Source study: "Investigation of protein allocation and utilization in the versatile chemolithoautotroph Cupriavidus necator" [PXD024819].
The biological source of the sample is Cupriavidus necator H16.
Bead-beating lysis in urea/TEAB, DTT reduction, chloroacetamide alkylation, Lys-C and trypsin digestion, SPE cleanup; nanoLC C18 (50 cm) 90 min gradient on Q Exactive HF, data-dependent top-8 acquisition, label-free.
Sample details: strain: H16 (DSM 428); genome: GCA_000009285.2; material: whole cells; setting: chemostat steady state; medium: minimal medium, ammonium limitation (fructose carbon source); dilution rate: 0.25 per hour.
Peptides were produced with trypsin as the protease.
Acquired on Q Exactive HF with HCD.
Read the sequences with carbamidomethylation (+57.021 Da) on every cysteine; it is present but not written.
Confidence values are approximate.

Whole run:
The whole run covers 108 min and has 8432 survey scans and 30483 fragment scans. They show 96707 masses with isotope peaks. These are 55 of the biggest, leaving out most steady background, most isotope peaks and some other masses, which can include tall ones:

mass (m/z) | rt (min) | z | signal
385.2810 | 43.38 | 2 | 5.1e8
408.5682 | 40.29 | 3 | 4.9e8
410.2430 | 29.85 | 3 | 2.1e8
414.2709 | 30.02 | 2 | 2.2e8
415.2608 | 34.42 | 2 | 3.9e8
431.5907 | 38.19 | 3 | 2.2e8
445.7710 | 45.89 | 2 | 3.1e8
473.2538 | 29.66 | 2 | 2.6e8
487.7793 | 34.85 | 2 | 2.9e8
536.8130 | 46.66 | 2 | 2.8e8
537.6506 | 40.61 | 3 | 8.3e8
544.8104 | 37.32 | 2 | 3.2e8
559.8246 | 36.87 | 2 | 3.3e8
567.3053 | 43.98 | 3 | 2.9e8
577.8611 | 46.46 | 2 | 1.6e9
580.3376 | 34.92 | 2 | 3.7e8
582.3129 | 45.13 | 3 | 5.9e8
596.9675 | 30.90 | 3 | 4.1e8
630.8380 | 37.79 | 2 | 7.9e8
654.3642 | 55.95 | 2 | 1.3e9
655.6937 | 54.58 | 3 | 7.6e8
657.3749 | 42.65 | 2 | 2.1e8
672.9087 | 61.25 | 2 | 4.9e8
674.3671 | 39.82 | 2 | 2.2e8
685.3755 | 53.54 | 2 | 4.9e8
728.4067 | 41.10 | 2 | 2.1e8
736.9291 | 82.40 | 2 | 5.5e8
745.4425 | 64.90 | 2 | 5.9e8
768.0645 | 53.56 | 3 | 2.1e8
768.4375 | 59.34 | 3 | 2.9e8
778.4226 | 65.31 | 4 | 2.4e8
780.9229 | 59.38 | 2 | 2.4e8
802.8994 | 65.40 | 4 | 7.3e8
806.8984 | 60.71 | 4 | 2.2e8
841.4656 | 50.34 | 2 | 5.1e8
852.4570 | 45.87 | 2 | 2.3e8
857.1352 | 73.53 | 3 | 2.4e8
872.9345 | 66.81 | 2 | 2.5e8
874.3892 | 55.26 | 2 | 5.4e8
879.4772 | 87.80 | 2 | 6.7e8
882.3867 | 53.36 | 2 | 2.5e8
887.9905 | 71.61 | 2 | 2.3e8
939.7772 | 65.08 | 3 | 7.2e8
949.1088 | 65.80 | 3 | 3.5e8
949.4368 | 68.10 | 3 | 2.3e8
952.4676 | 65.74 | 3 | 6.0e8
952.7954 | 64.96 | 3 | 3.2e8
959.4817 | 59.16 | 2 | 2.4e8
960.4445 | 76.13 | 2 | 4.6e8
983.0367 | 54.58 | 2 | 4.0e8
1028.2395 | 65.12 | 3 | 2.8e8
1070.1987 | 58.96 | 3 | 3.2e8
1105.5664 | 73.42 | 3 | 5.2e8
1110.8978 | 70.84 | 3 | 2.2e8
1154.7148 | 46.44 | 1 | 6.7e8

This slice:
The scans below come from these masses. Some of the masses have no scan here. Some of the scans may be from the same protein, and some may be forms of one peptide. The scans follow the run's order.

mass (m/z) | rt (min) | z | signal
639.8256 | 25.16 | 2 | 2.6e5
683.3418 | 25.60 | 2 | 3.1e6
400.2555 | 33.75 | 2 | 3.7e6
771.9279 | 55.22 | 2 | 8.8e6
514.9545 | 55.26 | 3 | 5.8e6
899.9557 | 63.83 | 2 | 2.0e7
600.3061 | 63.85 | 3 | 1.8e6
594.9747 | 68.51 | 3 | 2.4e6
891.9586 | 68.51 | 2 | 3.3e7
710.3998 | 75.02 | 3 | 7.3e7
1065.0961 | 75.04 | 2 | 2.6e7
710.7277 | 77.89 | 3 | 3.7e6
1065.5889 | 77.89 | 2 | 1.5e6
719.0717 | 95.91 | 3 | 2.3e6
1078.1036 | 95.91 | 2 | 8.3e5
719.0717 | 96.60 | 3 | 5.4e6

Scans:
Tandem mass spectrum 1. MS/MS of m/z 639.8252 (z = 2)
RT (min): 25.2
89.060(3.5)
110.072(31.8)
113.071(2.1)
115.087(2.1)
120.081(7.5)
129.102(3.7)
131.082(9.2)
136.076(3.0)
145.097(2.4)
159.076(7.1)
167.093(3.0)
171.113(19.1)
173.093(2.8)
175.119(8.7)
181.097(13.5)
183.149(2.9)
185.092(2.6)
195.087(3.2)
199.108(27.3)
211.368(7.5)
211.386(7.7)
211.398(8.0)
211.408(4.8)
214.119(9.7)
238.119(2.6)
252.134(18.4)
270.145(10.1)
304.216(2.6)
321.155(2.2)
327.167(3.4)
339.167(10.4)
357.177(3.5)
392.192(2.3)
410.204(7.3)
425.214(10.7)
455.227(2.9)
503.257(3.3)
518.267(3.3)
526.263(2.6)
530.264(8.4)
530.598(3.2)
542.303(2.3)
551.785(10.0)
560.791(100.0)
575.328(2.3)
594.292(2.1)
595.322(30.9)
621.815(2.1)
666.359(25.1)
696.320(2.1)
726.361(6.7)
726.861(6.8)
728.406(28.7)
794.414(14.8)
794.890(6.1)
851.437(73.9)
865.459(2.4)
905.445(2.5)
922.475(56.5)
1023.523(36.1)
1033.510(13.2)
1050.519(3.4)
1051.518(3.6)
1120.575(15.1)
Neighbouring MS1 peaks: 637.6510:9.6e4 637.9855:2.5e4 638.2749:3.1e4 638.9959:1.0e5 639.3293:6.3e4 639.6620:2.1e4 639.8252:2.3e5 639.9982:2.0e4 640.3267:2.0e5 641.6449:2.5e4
Fragment annotation: 175.119 [y1 +R], 425.214 [y3 +SY], 595.322 [y5 +GL], 666.359 [y6 +A], 794.414 [y7 +Q], 851.437 [y8 +G], 922.475 [y9 +A], 1023.523 [y10 +T], 1120.575 [y11 +P], 560.791 [y11^2+], 159.076 [b2 +AS], 357.177 [b4 +PT], 321.155 [y2-NH3], 905.445 [y9-NH3], 503.257 [y10-H2O^2+], 551.785 [y11-H2O^2+], 238.119 [b3-H2O], 339.167 [b4-H2O], 410.204 [b5-H2O], 131.082 [a2], 145.097 [internal TA-CO], 171.113 [internal GL], 173.093 [internal TA], 181.097 [internal PT-H2O], 185.092 [internal SP], 199.108 [internal PT], 252.134 [internal PTA-H2O], 270.145 [internal PTA], 327.167 [internal PTAG], 455.227 [internal PTAGQ], 526.263 [internal PTAGQA], 136.076 [imm(Y)]
Proposed peptide: ASPTAGQAGLSYR
Chance of being right: 99%
Could also be: none
Protein: Phosphoribosylformylglycinamidine cyclo-ligase (purM, Q0K769)

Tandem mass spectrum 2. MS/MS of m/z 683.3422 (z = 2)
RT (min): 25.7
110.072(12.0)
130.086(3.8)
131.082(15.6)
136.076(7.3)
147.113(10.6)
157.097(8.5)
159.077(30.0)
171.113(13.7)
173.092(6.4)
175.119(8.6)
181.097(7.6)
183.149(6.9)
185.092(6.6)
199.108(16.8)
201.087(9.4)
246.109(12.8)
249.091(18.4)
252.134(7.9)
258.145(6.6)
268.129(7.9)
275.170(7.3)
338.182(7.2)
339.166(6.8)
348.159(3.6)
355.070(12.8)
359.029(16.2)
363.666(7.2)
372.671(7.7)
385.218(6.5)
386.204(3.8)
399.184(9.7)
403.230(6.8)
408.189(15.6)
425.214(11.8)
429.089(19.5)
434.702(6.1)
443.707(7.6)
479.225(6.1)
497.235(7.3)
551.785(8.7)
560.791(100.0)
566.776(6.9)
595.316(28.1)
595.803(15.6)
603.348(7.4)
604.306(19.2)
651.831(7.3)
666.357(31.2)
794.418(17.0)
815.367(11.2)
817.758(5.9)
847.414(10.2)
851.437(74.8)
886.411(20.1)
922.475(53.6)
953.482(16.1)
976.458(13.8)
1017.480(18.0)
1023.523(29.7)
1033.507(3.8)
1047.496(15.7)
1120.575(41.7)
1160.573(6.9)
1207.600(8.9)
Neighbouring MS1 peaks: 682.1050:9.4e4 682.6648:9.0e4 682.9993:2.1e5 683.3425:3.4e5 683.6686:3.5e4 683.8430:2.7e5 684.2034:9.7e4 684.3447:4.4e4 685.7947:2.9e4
Relative to scan 1, the neutral mass is about 87.03 Da heavier. Shared peaks include scan 1's y5, y6, y7, y8, y9, y10, y11 and y11^2+. Shifted by that mass: scan 1's b2 to 246.109 (b3 here).
Fragment annotation: 175.119 [y1 +R], 338.182 [y2 +Y], 425.214 [y3 +S], 595.316 [y5 +GL], 666.357 [y6 +A], 794.418 [y7 +Q], 851.437 [y8 +G], 922.475 [y9 +A], 1023.523 [y10 +T], 1120.575 [y11 +P], 560.791 [y11^2+], 1207.600 [y12 +S], 604.306 [y12^2+], 159.077 [b2 +SA], 246.109 [b3 +S], 408.189 [y3-NH3], 551.785 [y11-H2O^2+], 497.235 [b6-H2O], 131.082 [a2], 157.097 [internal SP-CO], 171.113 [internal GL], 173.092 [internal TA], 181.097 [internal PT-H2O], 185.092 [internal SP], 199.108 [internal PT], 258.145 [internal GLS], 136.076 [imm(Y)]
Proposed peptide: SASPTAGQAGLSYR
Chance of being right: 99%
Could also be: none
Protein: Phosphoribosylformylglycinamidine cyclo-ligase (purM, Q0K769)

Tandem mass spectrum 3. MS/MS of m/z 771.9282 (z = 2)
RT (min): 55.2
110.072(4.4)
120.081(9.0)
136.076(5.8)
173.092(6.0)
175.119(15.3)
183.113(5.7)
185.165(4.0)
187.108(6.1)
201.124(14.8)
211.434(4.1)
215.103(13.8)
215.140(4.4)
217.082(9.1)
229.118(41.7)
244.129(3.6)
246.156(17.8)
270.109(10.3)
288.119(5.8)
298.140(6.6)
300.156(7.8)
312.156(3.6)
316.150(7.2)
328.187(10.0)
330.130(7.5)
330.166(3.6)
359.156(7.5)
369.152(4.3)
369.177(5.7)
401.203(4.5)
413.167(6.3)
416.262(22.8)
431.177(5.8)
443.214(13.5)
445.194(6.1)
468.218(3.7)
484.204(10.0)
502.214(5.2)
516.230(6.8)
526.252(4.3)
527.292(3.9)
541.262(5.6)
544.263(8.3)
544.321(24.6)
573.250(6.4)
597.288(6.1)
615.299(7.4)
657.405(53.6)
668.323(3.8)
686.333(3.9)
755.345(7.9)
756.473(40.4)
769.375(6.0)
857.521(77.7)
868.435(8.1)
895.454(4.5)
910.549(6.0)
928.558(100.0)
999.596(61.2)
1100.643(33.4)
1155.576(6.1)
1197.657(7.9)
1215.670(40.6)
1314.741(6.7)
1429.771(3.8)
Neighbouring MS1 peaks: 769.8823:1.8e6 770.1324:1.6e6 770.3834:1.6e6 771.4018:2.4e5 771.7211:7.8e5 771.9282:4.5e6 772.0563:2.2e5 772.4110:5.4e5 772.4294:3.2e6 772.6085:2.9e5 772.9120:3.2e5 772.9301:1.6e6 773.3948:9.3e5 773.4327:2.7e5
Fragment annotation: 175.119 [y1 +R], 246.156 [y2 +A], 416.262 [y4 +GI], 544.321 [y5 +Q], 657.405 [y6 +I], 756.473 [y7 +V], 857.521 [y8 +T], 928.558 [y9 +A], 999.596 [y10 +A], 1100.643 [y11 +T], 1215.670 [y12 +D], 1314.741 [y13 +V], 1429.771 [y14 +D], 229.118 [b2 +LD], 328.187 [b3 +V], 443.214 [b4 +D], 544.263 [b5 +T], 615.299 [b6 +A], 686.333 [b7 +A], 527.292 [y5-NH3], 910.549 [y9-H2O], 1197.657 [y12-H2O], 526.252 [b5-H2O], 597.288 [b6-H2O], 668.323 [b7-H2O], 769.375 [b8-H2O], 868.435 [b9-H2O], 201.124 [a2], 173.092 [internal TA], 187.108 [internal DV-CO], 215.103 [internal DV], 217.082 [internal DT], 244.129 [internal TAA], 270.109 [internal DTA-H2O], 288.119 [internal DTA], 298.140 [internal VDT-H2O], 316.150 [internal VDT], 330.130 [internal DVD], 359.156 [internal DTAA], 431.177 [internal DVDT]
Proposed peptide: LDVDTAATVIQGIAR
Chance of being right: 99%
Could also be: none
Protein: Phosphoribosylformylglycinamidine cyclo-ligase (purM, Q0K769)

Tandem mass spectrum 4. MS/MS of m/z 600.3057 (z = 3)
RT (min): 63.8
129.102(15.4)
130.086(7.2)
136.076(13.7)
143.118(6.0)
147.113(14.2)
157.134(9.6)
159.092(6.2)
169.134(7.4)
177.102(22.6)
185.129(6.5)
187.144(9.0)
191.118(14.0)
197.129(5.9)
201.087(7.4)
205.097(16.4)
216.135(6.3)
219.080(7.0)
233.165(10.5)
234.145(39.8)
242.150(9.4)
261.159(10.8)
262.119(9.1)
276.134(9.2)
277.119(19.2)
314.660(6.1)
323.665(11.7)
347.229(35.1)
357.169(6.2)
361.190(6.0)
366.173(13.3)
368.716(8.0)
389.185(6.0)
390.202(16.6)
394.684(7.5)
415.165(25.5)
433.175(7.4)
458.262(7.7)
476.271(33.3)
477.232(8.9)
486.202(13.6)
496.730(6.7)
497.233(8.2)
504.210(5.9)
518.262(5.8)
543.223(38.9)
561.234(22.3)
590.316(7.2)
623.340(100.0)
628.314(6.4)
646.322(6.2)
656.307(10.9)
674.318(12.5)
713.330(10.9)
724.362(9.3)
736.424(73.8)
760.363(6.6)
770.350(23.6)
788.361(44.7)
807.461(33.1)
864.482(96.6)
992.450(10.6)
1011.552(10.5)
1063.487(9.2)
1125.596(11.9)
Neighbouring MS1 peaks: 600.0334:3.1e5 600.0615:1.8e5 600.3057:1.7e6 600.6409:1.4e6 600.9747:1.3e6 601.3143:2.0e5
Fragment annotation: 147.113 [y1 +K], 234.145 [y2 +S], 347.229 [y3 +L], 476.271 [y4 +E], 623.340 [y5 +F], 736.424 [y6 +L], 368.716 [y6^2+], 807.461 [y7 +A], 864.482 [y8 +G], 1011.552 [y9 +F], 1125.596 [y11 +GG], 433.175 [b4], 504.210 [b5 +A], 561.234 [b6 +G], 674.318 [b7 +I], 788.361 [b9 +GG], 992.450 [b11 +FG], 1063.487 [b12 +A], 129.102 [y1-H2O], 130.086 [y1-NH3], 216.135 [y2-H2O], 458.262 [y4-H2O], 415.165 [b4-H2O], 486.202 [b5-H2O], 497.233 [b6-CH4SO], 543.223 [b6-H2O], 656.307 [b7-H2O], 713.330 [b8-H2O], 724.362 [b9-CH4SO], 770.350 [b9-H2O], 646.322 [a7], 760.363 [a9], 157.134 [internal AL-CO], 177.102 [internal GF-CO], 185.129 [internal AL], 205.097 [internal GF], 219.080 [internal M(+15.99)A], 233.165 [internal LF-CO], 242.150 [internal AGI], 261.159 [internal LF], 262.119 [internal GGF], 276.134 [internal FGA], 277.119 [internal FE], 389.185 [internal M(+15.99)AGI], 390.202 [internal LFE], 477.232 [internal FELS]
Proposed peptide: EGVM(+15.99)AGIGGFGALFELSK
Chance of being right: 99%
Could also be: none
Protein: Phosphoribosylformylglycinamidine cyclo-ligase (purM, Q0K769)

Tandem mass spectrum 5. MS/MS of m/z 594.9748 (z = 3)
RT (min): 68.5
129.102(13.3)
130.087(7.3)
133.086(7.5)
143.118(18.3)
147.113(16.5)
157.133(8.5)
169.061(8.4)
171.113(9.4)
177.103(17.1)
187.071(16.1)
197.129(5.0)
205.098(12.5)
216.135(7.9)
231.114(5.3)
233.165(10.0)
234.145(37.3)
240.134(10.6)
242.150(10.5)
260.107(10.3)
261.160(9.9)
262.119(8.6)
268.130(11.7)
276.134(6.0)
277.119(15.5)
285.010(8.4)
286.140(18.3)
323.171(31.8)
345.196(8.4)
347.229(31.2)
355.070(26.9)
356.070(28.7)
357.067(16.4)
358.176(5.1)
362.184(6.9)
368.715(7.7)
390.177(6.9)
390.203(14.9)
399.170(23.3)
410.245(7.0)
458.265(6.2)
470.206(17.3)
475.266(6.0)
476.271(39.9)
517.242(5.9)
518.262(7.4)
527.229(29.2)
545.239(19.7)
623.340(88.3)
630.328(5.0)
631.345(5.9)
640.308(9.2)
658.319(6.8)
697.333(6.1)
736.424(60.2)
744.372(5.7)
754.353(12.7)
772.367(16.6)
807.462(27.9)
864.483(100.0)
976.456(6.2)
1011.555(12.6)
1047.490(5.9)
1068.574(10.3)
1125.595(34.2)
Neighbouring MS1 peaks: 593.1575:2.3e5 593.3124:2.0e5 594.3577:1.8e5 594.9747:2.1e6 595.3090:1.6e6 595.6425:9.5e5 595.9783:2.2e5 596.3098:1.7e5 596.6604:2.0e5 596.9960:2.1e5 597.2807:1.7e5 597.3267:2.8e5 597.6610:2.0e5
Compared with scan 4, this peptide measures about 15.99 Da lighter. The peaks in common include scan 4's y4, y5, y6, y6^2+, y7, y8, y9 and y11. Shifted by that mass: that scan's b6 to 545.239, b7 to 658.319, b9 to 772.367, b11 to 976.456, b12 to 1047.490.
Fragment annotation: 147.113 [y1 +K], 234.145 [y2 +S], 347.229 [y3 +L], 476.271 [y4 +E], 623.340 [y5 +F], 736.424 [y6 +L], 368.715 [y6^2+], 807.462 [y7 +A], 864.483 [y8 +G], 1011.555 [y9 +F], 1068.574 [y10 +G], 1125.595 [y11 +G], 187.071 [b2 +EG], 286.140 [b3 +V], 545.239 [b6 +MAG], 658.319 [b7 +I], 772.367 [b9 +GG], 976.456 [b11 +FG], 1047.490 [b12 +A], 129.102 [y1-H2O], 130.087 [y1-NH3], 216.135 [y2-H2O], 458.265 [y4-H2O], 169.061 [b2-H2O], 268.130 [b3-H2O], 399.170 [b4-H2O], 470.206 [b5-H2O], 527.229 [b6-H2O], 640.308 [b7-H2O], 697.333 [b8-H2O], 754.353 [b9-H2O], 517.242 [a6], 630.328 [a7], 744.372 [a9], 143.118 [internal GI-CO], 171.113 [internal GI], 177.103 [internal GF-CO], 205.098 [internal GF], 233.165 [internal LF-CO], 242.150 [internal AGI], 260.107 [internal MAG], 261.160 [internal LF], 262.119 [internal GGF], 276.134 [internal FGA], 277.119 [internal FE], 390.203 [internal LFE]
Proposed peptide: EGVMAGIGGFGALFELSK
Chance of being right: 99%
Could also be: none
Protein: Phosphoribosylformylglycinamidine cyclo-ligase (purM, Q0K769)

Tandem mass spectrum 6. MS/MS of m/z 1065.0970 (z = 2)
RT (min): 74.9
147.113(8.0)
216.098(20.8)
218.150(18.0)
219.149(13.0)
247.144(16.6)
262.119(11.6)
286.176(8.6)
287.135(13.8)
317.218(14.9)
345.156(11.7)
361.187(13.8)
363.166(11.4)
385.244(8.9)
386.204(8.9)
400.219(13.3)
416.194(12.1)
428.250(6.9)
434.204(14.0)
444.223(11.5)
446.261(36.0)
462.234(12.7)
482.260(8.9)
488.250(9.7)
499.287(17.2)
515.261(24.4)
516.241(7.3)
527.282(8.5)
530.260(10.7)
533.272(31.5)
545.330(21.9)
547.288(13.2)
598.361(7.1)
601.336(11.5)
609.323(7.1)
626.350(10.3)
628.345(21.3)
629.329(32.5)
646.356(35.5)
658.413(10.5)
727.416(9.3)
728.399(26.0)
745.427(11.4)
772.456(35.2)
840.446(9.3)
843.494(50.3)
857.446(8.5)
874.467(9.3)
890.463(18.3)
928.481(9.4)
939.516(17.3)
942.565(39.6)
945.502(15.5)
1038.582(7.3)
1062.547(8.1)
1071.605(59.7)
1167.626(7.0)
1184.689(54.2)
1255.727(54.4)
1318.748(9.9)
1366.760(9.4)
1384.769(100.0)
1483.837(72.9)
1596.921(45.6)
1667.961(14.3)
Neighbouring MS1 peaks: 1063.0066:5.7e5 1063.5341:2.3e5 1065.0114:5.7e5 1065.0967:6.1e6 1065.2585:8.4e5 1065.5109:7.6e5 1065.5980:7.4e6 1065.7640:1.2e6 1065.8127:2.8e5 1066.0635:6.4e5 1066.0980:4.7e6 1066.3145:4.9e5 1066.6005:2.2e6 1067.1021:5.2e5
Fragment annotation: 147.113 [y1 +K], 218.150 [y2 +A], 317.218 [y3 +V], 446.261 [y4 +E], 545.330 [y5 +V], 658.413 [y6 +L], 772.456 [y7 +N], 843.494 [y8 +A], 942.565 [y9 +V], 1071.605 [y10 +E], 1184.689 [y11 +L], 1255.727 [y12 +A], 1384.769 [y13 +E], 1483.837 [y14 +V], 1596.921 [y15 +L], 1667.961 [y16 +A], 247.144 [b2 +VF], 361.187 [b3 +N], 462.234 [b4 +T], 533.272 [b5 +A], 646.356 [b6 +L], 745.427 [b7 +V], 874.467 [b8 +E], 945.502 [b9 +A], 428.250 [y4-H2O], 1366.760 [y13-H2O], 444.223 [b4-H2O], 515.261 [b5-H2O], 516.241 [b5-NH3], 628.345 [b6-H2O], 629.329 [b6-NH3], 727.416 [b7-H2O], 728.399 [b7-NH3], 857.446 [b8-NH3], 928.481 [b9-NH3], 219.149 [a2], 216.098 [internal NT], 262.119 [internal FN], 286.176 [internal TAL], 287.135 [internal NTA], 345.156 [internal FNT-H2O], 363.166 [internal FNT], 385.244 [internal TALV], 400.219 [internal NTAL], 434.204 [internal FNTA]
Proposed peptide: VFNTALVEALEVANLVEVAK
Chance of being right: 99%
Could also be: none
Protein: Succinate dehydrogenase flavoprotein subunit (sdhA, Q0K8F9)

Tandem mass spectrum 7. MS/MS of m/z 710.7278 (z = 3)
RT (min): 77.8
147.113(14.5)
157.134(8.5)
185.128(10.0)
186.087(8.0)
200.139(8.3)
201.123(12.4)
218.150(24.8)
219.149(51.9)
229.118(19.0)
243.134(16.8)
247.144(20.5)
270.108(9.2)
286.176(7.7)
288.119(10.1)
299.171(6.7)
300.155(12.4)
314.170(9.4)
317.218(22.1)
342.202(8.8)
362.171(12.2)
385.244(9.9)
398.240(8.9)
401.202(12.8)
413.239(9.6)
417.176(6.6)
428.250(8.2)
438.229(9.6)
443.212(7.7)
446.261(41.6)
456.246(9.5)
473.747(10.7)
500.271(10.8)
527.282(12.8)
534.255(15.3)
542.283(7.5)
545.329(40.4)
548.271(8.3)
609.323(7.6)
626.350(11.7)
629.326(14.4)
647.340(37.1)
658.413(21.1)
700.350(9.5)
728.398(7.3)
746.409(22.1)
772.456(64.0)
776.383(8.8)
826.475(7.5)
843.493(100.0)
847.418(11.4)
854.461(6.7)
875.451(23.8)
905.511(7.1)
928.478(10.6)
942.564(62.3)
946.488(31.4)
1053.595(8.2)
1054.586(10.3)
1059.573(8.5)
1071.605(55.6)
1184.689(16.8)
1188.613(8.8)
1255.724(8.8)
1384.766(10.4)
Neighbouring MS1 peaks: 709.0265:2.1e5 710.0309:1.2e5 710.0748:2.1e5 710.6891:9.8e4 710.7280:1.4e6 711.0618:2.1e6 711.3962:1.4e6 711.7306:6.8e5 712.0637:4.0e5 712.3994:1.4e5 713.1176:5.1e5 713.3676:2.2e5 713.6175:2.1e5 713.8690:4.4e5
Compared with scan 6, this peptide measures about 0.98 Da heavier. Shared peaks include that scan's y6, y7, y8, y9, y10, y11, y12 and y13. Shifted by that mass: scan 6's b3 to 362.171, b5 to 534.255, b6 to 647.340, b7 to 746.409, b8 to 875.451.
Fragment annotation: 147.113 [y1 +K], 218.150 [y2 +A], 317.218 [y3 +V], 446.261 [y4 +E], 545.329 [y5 +V], 658.413 [y6 +L], 772.456 [y7 +N], 843.493 [y8 +A], 942.564 [y9 +V], 1071.605 [y10 +E], 1184.689 [y11 +L], 1255.724 [y12 +A], 1384.766 [y13 +E], 247.144 [b2 +VF], 362.171 [b3 +N(+0.98)], 534.255 [b5 +TA], 647.340 [b6 +L], 746.409 [b7 +V], 875.451 [b8 +E], 946.488 [b9 +A], 1059.573 [b10 +L], 1188.613 [b11 +E], 200.139 [y2-H2O], 201.123 [y2-NH3], 428.250 [y4-H2O], 1053.595 [y10-H2O], 1054.586 [y10-NH3], 629.326 [b6-H2O], 728.398 [b7-H2O], 928.478 [b9-H2O], 219.149 [a2], 157.134 [internal AL-CO], 185.128 [internal AL], 186.087 [internal AN], 229.118 [internal VE], 243.134 [internal LE], 270.108 [internal N(+0.98)TA-H2O], 286.176 [internal TAL], 288.119 [internal N(+0.98)TA], 299.171 [internal ANL], 300.155 [internal VEA], 314.170 [internal EAL], 342.202 [internal LVE], 385.244 [internal TALV], 398.240 [internal VANL], 401.202 [internal N(+0.98)TAL], 413.239 [internal ALVE], 443.212 [internal EALE], 456.246 [internal NLVE]
Proposed peptide: VFN(+0.98)TALVEALEVANLVEVAK
Chance of being right: 99%
Could also be: none
Protein: Succinate dehydrogenase flavoprotein subunit (sdhA, Q0K8F9)

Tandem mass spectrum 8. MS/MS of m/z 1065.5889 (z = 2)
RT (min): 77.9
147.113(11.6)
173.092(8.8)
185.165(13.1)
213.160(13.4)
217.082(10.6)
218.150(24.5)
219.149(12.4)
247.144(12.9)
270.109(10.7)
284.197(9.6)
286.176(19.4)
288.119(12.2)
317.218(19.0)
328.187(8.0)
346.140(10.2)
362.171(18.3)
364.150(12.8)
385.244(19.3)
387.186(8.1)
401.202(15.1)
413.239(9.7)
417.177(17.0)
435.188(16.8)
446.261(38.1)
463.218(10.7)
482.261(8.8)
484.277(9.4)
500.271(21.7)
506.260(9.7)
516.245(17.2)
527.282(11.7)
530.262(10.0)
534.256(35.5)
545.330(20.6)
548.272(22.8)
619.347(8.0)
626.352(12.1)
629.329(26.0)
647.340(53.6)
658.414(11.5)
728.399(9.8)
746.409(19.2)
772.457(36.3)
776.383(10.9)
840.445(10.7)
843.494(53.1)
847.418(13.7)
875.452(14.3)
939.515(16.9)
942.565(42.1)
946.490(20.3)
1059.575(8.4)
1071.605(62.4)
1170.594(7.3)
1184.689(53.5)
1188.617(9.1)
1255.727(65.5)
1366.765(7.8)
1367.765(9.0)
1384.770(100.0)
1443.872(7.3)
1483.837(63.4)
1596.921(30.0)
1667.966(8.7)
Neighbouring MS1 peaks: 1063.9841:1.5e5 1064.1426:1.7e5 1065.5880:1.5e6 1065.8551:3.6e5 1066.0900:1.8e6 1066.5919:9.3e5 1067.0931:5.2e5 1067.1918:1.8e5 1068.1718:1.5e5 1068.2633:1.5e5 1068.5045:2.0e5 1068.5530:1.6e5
The same neutral mass as scan 7, in a different charge state and at about the same time. Shared peaks include that scan's y6, y7, y8, y9, y10, y11, y12 and y13.
Fragment annotation: 147.113 [y1 +K], 218.150 [y2 +A], 317.218 [y3 +V], 446.261 [y4 +E], 545.330 [y5 +V], 658.414 [y6 +L], 772.457 [y7 +N], 843.494 [y8 +A], 942.565 [y9 +V], 1071.605 [y10 +E], 1184.689 [y11 +L], 1255.727 [y12 +A], 1384.770 [y13 +E], 1483.837 [y14 +V], 1596.921 [y15 +L], 1667.966 [y16 +A], 247.144 [b2 +VF], 362.171 [b3 +N(+0.98)], 463.218 [b4 +T], 534.256 [b5 +A], 647.340 [b6 +L], 746.409 [b7 +V], 875.452 [b8 +E], 946.490 [b9 +A], 1059.575 [b10 +L], 1188.617 [b11 +E], 1366.765 [y13-H2O], 516.245 [b5-H2O], 629.329 [b6-H2O], 728.399 [b7-H2O], 219.149 [a2], 506.260 [a5], 619.347 [a6], 173.092 [internal TA], 185.165 [internal LV-CO], 213.160 [internal LV], 217.082 [internal N(+0.98)T], 270.109 [internal N(+0.98)TA-H2O], 284.197 [internal ALV], 286.176 [internal TAL], 288.119 [internal N(+0.98)TA], 328.187 [internal VEV], 346.140 [internal FN(+0.98)T-H2O], 364.150 [internal FN(+0.98)T], 385.244 [internal TALV], 401.202 [internal N(+0.98)TAL], 413.239 [internal ALVE], 435.188 [internal FN(+0.98)TA], 1367.765 [y13-H2O 13C]
Proposed peptide: VFN(+0.98)TALVEALEVANLVEVAK
Chance of being right: 99%
Could also be: none
Protein: Succinate dehydrogenase flavoprotein subunit (sdhA, Q0K8F9)

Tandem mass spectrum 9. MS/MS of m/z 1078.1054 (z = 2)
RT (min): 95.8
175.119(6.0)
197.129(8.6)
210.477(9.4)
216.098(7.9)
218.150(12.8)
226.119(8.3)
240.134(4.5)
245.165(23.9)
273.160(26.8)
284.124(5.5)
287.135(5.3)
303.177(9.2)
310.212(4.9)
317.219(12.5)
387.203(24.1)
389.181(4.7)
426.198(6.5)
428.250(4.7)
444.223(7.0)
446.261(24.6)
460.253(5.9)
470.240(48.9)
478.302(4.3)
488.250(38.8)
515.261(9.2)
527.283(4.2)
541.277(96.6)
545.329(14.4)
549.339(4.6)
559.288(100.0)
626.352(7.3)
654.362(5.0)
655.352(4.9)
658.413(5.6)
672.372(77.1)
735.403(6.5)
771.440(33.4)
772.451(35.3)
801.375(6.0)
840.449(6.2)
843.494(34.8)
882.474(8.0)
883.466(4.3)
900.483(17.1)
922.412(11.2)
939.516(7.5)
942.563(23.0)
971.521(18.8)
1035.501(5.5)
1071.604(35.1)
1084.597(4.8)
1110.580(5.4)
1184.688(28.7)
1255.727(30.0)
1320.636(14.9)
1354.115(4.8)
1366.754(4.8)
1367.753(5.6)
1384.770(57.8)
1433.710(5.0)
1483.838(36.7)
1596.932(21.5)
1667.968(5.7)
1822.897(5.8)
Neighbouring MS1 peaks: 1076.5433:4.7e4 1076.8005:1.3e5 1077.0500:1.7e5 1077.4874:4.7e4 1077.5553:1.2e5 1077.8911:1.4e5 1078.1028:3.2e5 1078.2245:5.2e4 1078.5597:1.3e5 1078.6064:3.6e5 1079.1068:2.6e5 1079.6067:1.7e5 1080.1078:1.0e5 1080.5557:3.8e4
Compared with scan 6, the neutral mass is about 26.02 Da heavier. Shared peaks include scan 6's y9, y10, y11, y12, y13, y14, y15 and y16. Moved by the same mass: that scan's b2 to 273.160, b3 to 387.203, b4 to 488.250, b5 to 559.288, b6 to 672.372.
Fragment annotation: 218.150 [y2 +AK], 317.219 [y3 +V], 446.261 [y4 +E], 545.329 [y5 +V], 658.413 [y6 +L], 772.451 [y7 +N], 843.494 [y8 +A], 942.563 [y9 +V], 1071.604 [y10 +E], 1184.688 [y11 +L], 1255.727 [y12 +A], 1384.770 [y13 +E], 1483.838 [y14 +V], 1596.932 [y15 +L], 1667.968 [y16 +A], 273.160 [b2 +(+26.02)-VF], 387.203 [b3 +N], 488.250 [b4 +T], 559.288 [b5 +A], 672.372 [b6 +L], 771.440 [b7 +V], 900.483 [b8 +E], 971.521 [b9 +A], 1084.597 [b10 +L], 428.250 [y4-H2O], 1366.754 [y13-H2O], 1367.753 [y13-NH3], 470.240 [b4-H2O], 541.277 [b5-H2O], 654.362 [b6-H2O], 882.474 [b8-H2O], 245.165 [a2], 460.253 [a4], 216.098 [internal NT], 287.135 [internal NTA]
Proposed peptide: (+26.02)-VFNTALVEALEVANLVEVAK
Chance of being right: 85%
Could also be: none
Protein: Succinate dehydrogenase flavoprotein subunit (sdhA, Q0K8F9)

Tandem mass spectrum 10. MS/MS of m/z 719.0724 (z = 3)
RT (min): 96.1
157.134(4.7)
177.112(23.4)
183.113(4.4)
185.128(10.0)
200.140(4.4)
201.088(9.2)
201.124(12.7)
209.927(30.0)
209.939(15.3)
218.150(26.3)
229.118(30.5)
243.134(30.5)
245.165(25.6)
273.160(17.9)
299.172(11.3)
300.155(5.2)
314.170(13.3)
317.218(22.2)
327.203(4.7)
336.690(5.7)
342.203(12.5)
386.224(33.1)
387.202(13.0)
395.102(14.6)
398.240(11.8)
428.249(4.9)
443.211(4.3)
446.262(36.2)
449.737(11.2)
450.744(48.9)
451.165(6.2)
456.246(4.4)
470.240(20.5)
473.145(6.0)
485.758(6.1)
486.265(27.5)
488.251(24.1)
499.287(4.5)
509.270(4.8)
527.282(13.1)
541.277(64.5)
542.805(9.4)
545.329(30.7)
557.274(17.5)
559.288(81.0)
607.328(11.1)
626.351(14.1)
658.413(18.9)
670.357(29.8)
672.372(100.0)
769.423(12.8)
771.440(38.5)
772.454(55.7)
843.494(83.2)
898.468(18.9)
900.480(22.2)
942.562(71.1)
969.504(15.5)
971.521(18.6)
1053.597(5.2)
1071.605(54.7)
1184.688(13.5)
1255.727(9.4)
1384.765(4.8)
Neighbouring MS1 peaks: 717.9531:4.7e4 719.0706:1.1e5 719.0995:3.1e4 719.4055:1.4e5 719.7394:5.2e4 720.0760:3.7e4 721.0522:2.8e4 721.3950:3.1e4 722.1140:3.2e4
Same neutral mass as scan 9, at another charge and at about the same time. Shared peaks include that scan's y6, y7, y8, y9, y10, y11, y12 and y13.
Fragment annotation: 218.150 [y2 +AK], 317.218 [y3 +V], 446.262 [y4 +E], 545.329 [y5 +V], 658.413 [y6 +L], 772.454 [y7 +N], 843.494 [y8 +A], 942.562 [y9 +V], 1071.605 [y10 +E], 1184.688 [y11 +L], 1255.727 [y12 +A], 1384.765 [y13 +E], 273.160 [b2 +(+26.02)-VF], 387.202 [b3 +N], 488.251 [b4 +T], 559.288 [b5 +A], 672.372 [b6 +L], 771.440 [b7 +V], 900.480 [b8 +E], 971.521 [b9 +A], 200.140 [y2-H2O], 201.124 [y2-NH3], 428.249 [y4-H2O], 1053.597 [y10-H2O], 470.240 [b4-H2O], 541.277 [b5-H2O], 245.165 [a2], 157.134 [internal AL-CO], 185.128 [internal AL], 201.088 [internal EA], 229.118 [internal VE], 243.134 [internal LE], 299.172 [internal ANL], 300.155 [internal VEA], 314.170 [internal EAL], 327.203 [internal NLV], 342.203 [internal LVE], 398.240 [internal VANL], 443.211 [internal EALE], 456.246 [internal NLVE]
Proposed peptide: (+26.02)-VFNTALVEALEVANLVEVAK
Chance of being right: 85%
Could also be: none
Protein: Succinate dehydrogenase flavoprotein subunit (sdhA, Q0K8F9)

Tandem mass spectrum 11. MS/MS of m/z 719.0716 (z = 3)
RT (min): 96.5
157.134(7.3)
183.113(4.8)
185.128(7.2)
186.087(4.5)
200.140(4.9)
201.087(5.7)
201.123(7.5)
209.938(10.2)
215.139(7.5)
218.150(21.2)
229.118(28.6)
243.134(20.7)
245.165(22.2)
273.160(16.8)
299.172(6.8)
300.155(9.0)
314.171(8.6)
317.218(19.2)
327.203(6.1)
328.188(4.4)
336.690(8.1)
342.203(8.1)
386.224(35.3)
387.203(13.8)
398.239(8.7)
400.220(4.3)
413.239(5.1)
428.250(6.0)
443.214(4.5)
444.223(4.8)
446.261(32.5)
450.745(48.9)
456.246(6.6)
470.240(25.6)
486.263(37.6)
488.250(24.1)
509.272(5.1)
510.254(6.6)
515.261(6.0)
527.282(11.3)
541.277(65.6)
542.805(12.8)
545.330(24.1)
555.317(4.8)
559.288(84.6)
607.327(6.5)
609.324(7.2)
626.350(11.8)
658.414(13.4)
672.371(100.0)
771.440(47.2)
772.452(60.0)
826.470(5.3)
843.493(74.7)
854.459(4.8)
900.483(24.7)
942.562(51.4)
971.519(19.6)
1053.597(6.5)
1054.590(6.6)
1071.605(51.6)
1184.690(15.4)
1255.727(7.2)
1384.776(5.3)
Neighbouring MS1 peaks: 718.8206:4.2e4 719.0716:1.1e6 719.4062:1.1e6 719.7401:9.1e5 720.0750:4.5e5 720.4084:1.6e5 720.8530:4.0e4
Same precursor as scan 10 and at about the same time. Shared peaks include scan 10's y6, y7, y8, y9, y10, y11, y12 and y13.
Fragment annotation: 218.150 [y2 +AK], 317.218 [y3 +V], 446.261 [y4 +E], 545.330 [y5 +V], 658.414 [y6 +L], 772.452 [y7 +N], 843.493 [y8 +A], 942.562 [y9 +V], 1071.605 [y10 +E], 1184.690 [y11 +L], 1255.727 [y12 +A], 1384.776 [y13 +E], 273.160 [b2 +(+26.02)-VF], 387.203 [b3 +N], 488.250 [b4 +T], 559.288 [b5 +A], 672.371 [b6 +L], 771.440 [b7 +V], 900.483 [b8 +E], 971.519 [b9 +A], 200.140 [y2-H2O], 201.123 [y2-NH3], 428.250 [y4-H2O], 826.470 [y8-NH3], 1053.597 [y10-H2O], 470.240 [b4-H2O], 541.277 [b5-H2O], 245.165 [a2], 157.134 [internal AL-CO], 185.128 [internal AL], 186.087 [internal AN], 201.087 [internal EA], 215.139 [internal LE-CO], 229.118 [internal VE], 243.134 [internal LE], 299.172 [internal ANL], 300.155 [internal VEA], 314.171 [internal EAL], 327.203 [internal NLV], 328.188 [internal VEV], 342.203 [internal LVE], 398.239 [internal VANL], 400.220 [internal NTAL], 413.239 [internal ALVE], 443.214 [internal EALE], 456.246 [internal NLVE]
Proposed peptide: (+26.02)-VFNTALVEALEVANLVEVAK
Chance of being right: 80%
Could also be: none
Protein: Succinate dehydrogenase flavoprotein subunit (sdhA, Q0K8F9), if the peptide is right

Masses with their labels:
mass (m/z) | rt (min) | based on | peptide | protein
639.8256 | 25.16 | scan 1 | ASPTAGQAGLSYR | purM
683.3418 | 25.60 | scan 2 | SASPTAGQAGLSYR | purM
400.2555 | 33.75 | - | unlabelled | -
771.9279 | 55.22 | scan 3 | LDVDTAATVIQGIAR | purM
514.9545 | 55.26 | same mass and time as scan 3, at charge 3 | LDVDTAATVIQGIAR | purM
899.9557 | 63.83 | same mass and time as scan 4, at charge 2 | EGVM(+15.99)AGIGGFGALFELSK | purM
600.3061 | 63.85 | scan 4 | EGVM(+15.99)AGIGGFGALFELSK | purM
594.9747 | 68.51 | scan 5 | EGVMAGIGGFGALFELSK | purM
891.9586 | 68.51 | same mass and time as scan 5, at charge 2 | EGVMAGIGGFGALFELSK | purM
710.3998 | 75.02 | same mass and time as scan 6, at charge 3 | VFNTALVEALEVANLVEVAK | sdhA
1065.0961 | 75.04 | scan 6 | VFNTALVEALEVANLVEVAK | sdhA
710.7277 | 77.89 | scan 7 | VFN(+0.98)TALVEALEVANLVEVAK | sdhA
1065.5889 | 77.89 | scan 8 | VFN(+0.98)TALVEALEVANLVEVAK | sdhA
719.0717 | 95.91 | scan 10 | (+26.02)-VFNTALVEALEVANLVEVAK | sdhA
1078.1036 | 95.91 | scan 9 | (+26.02)-VFNTALVEALEVANLVEVAK | sdhA
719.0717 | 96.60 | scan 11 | (+26.02)-VFNTALVEALEVANLVEVAK (uncertain) | sdhA, if the peptide is right

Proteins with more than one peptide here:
- Scans 1, 2, 3, 4 and 5: 4 peptides of Phosphoribosylformylglycinamidine cyclo-ligase (purM, Q0K769). These scans cover residues 2-15, 41-58 and 119-133 of its 350 residues.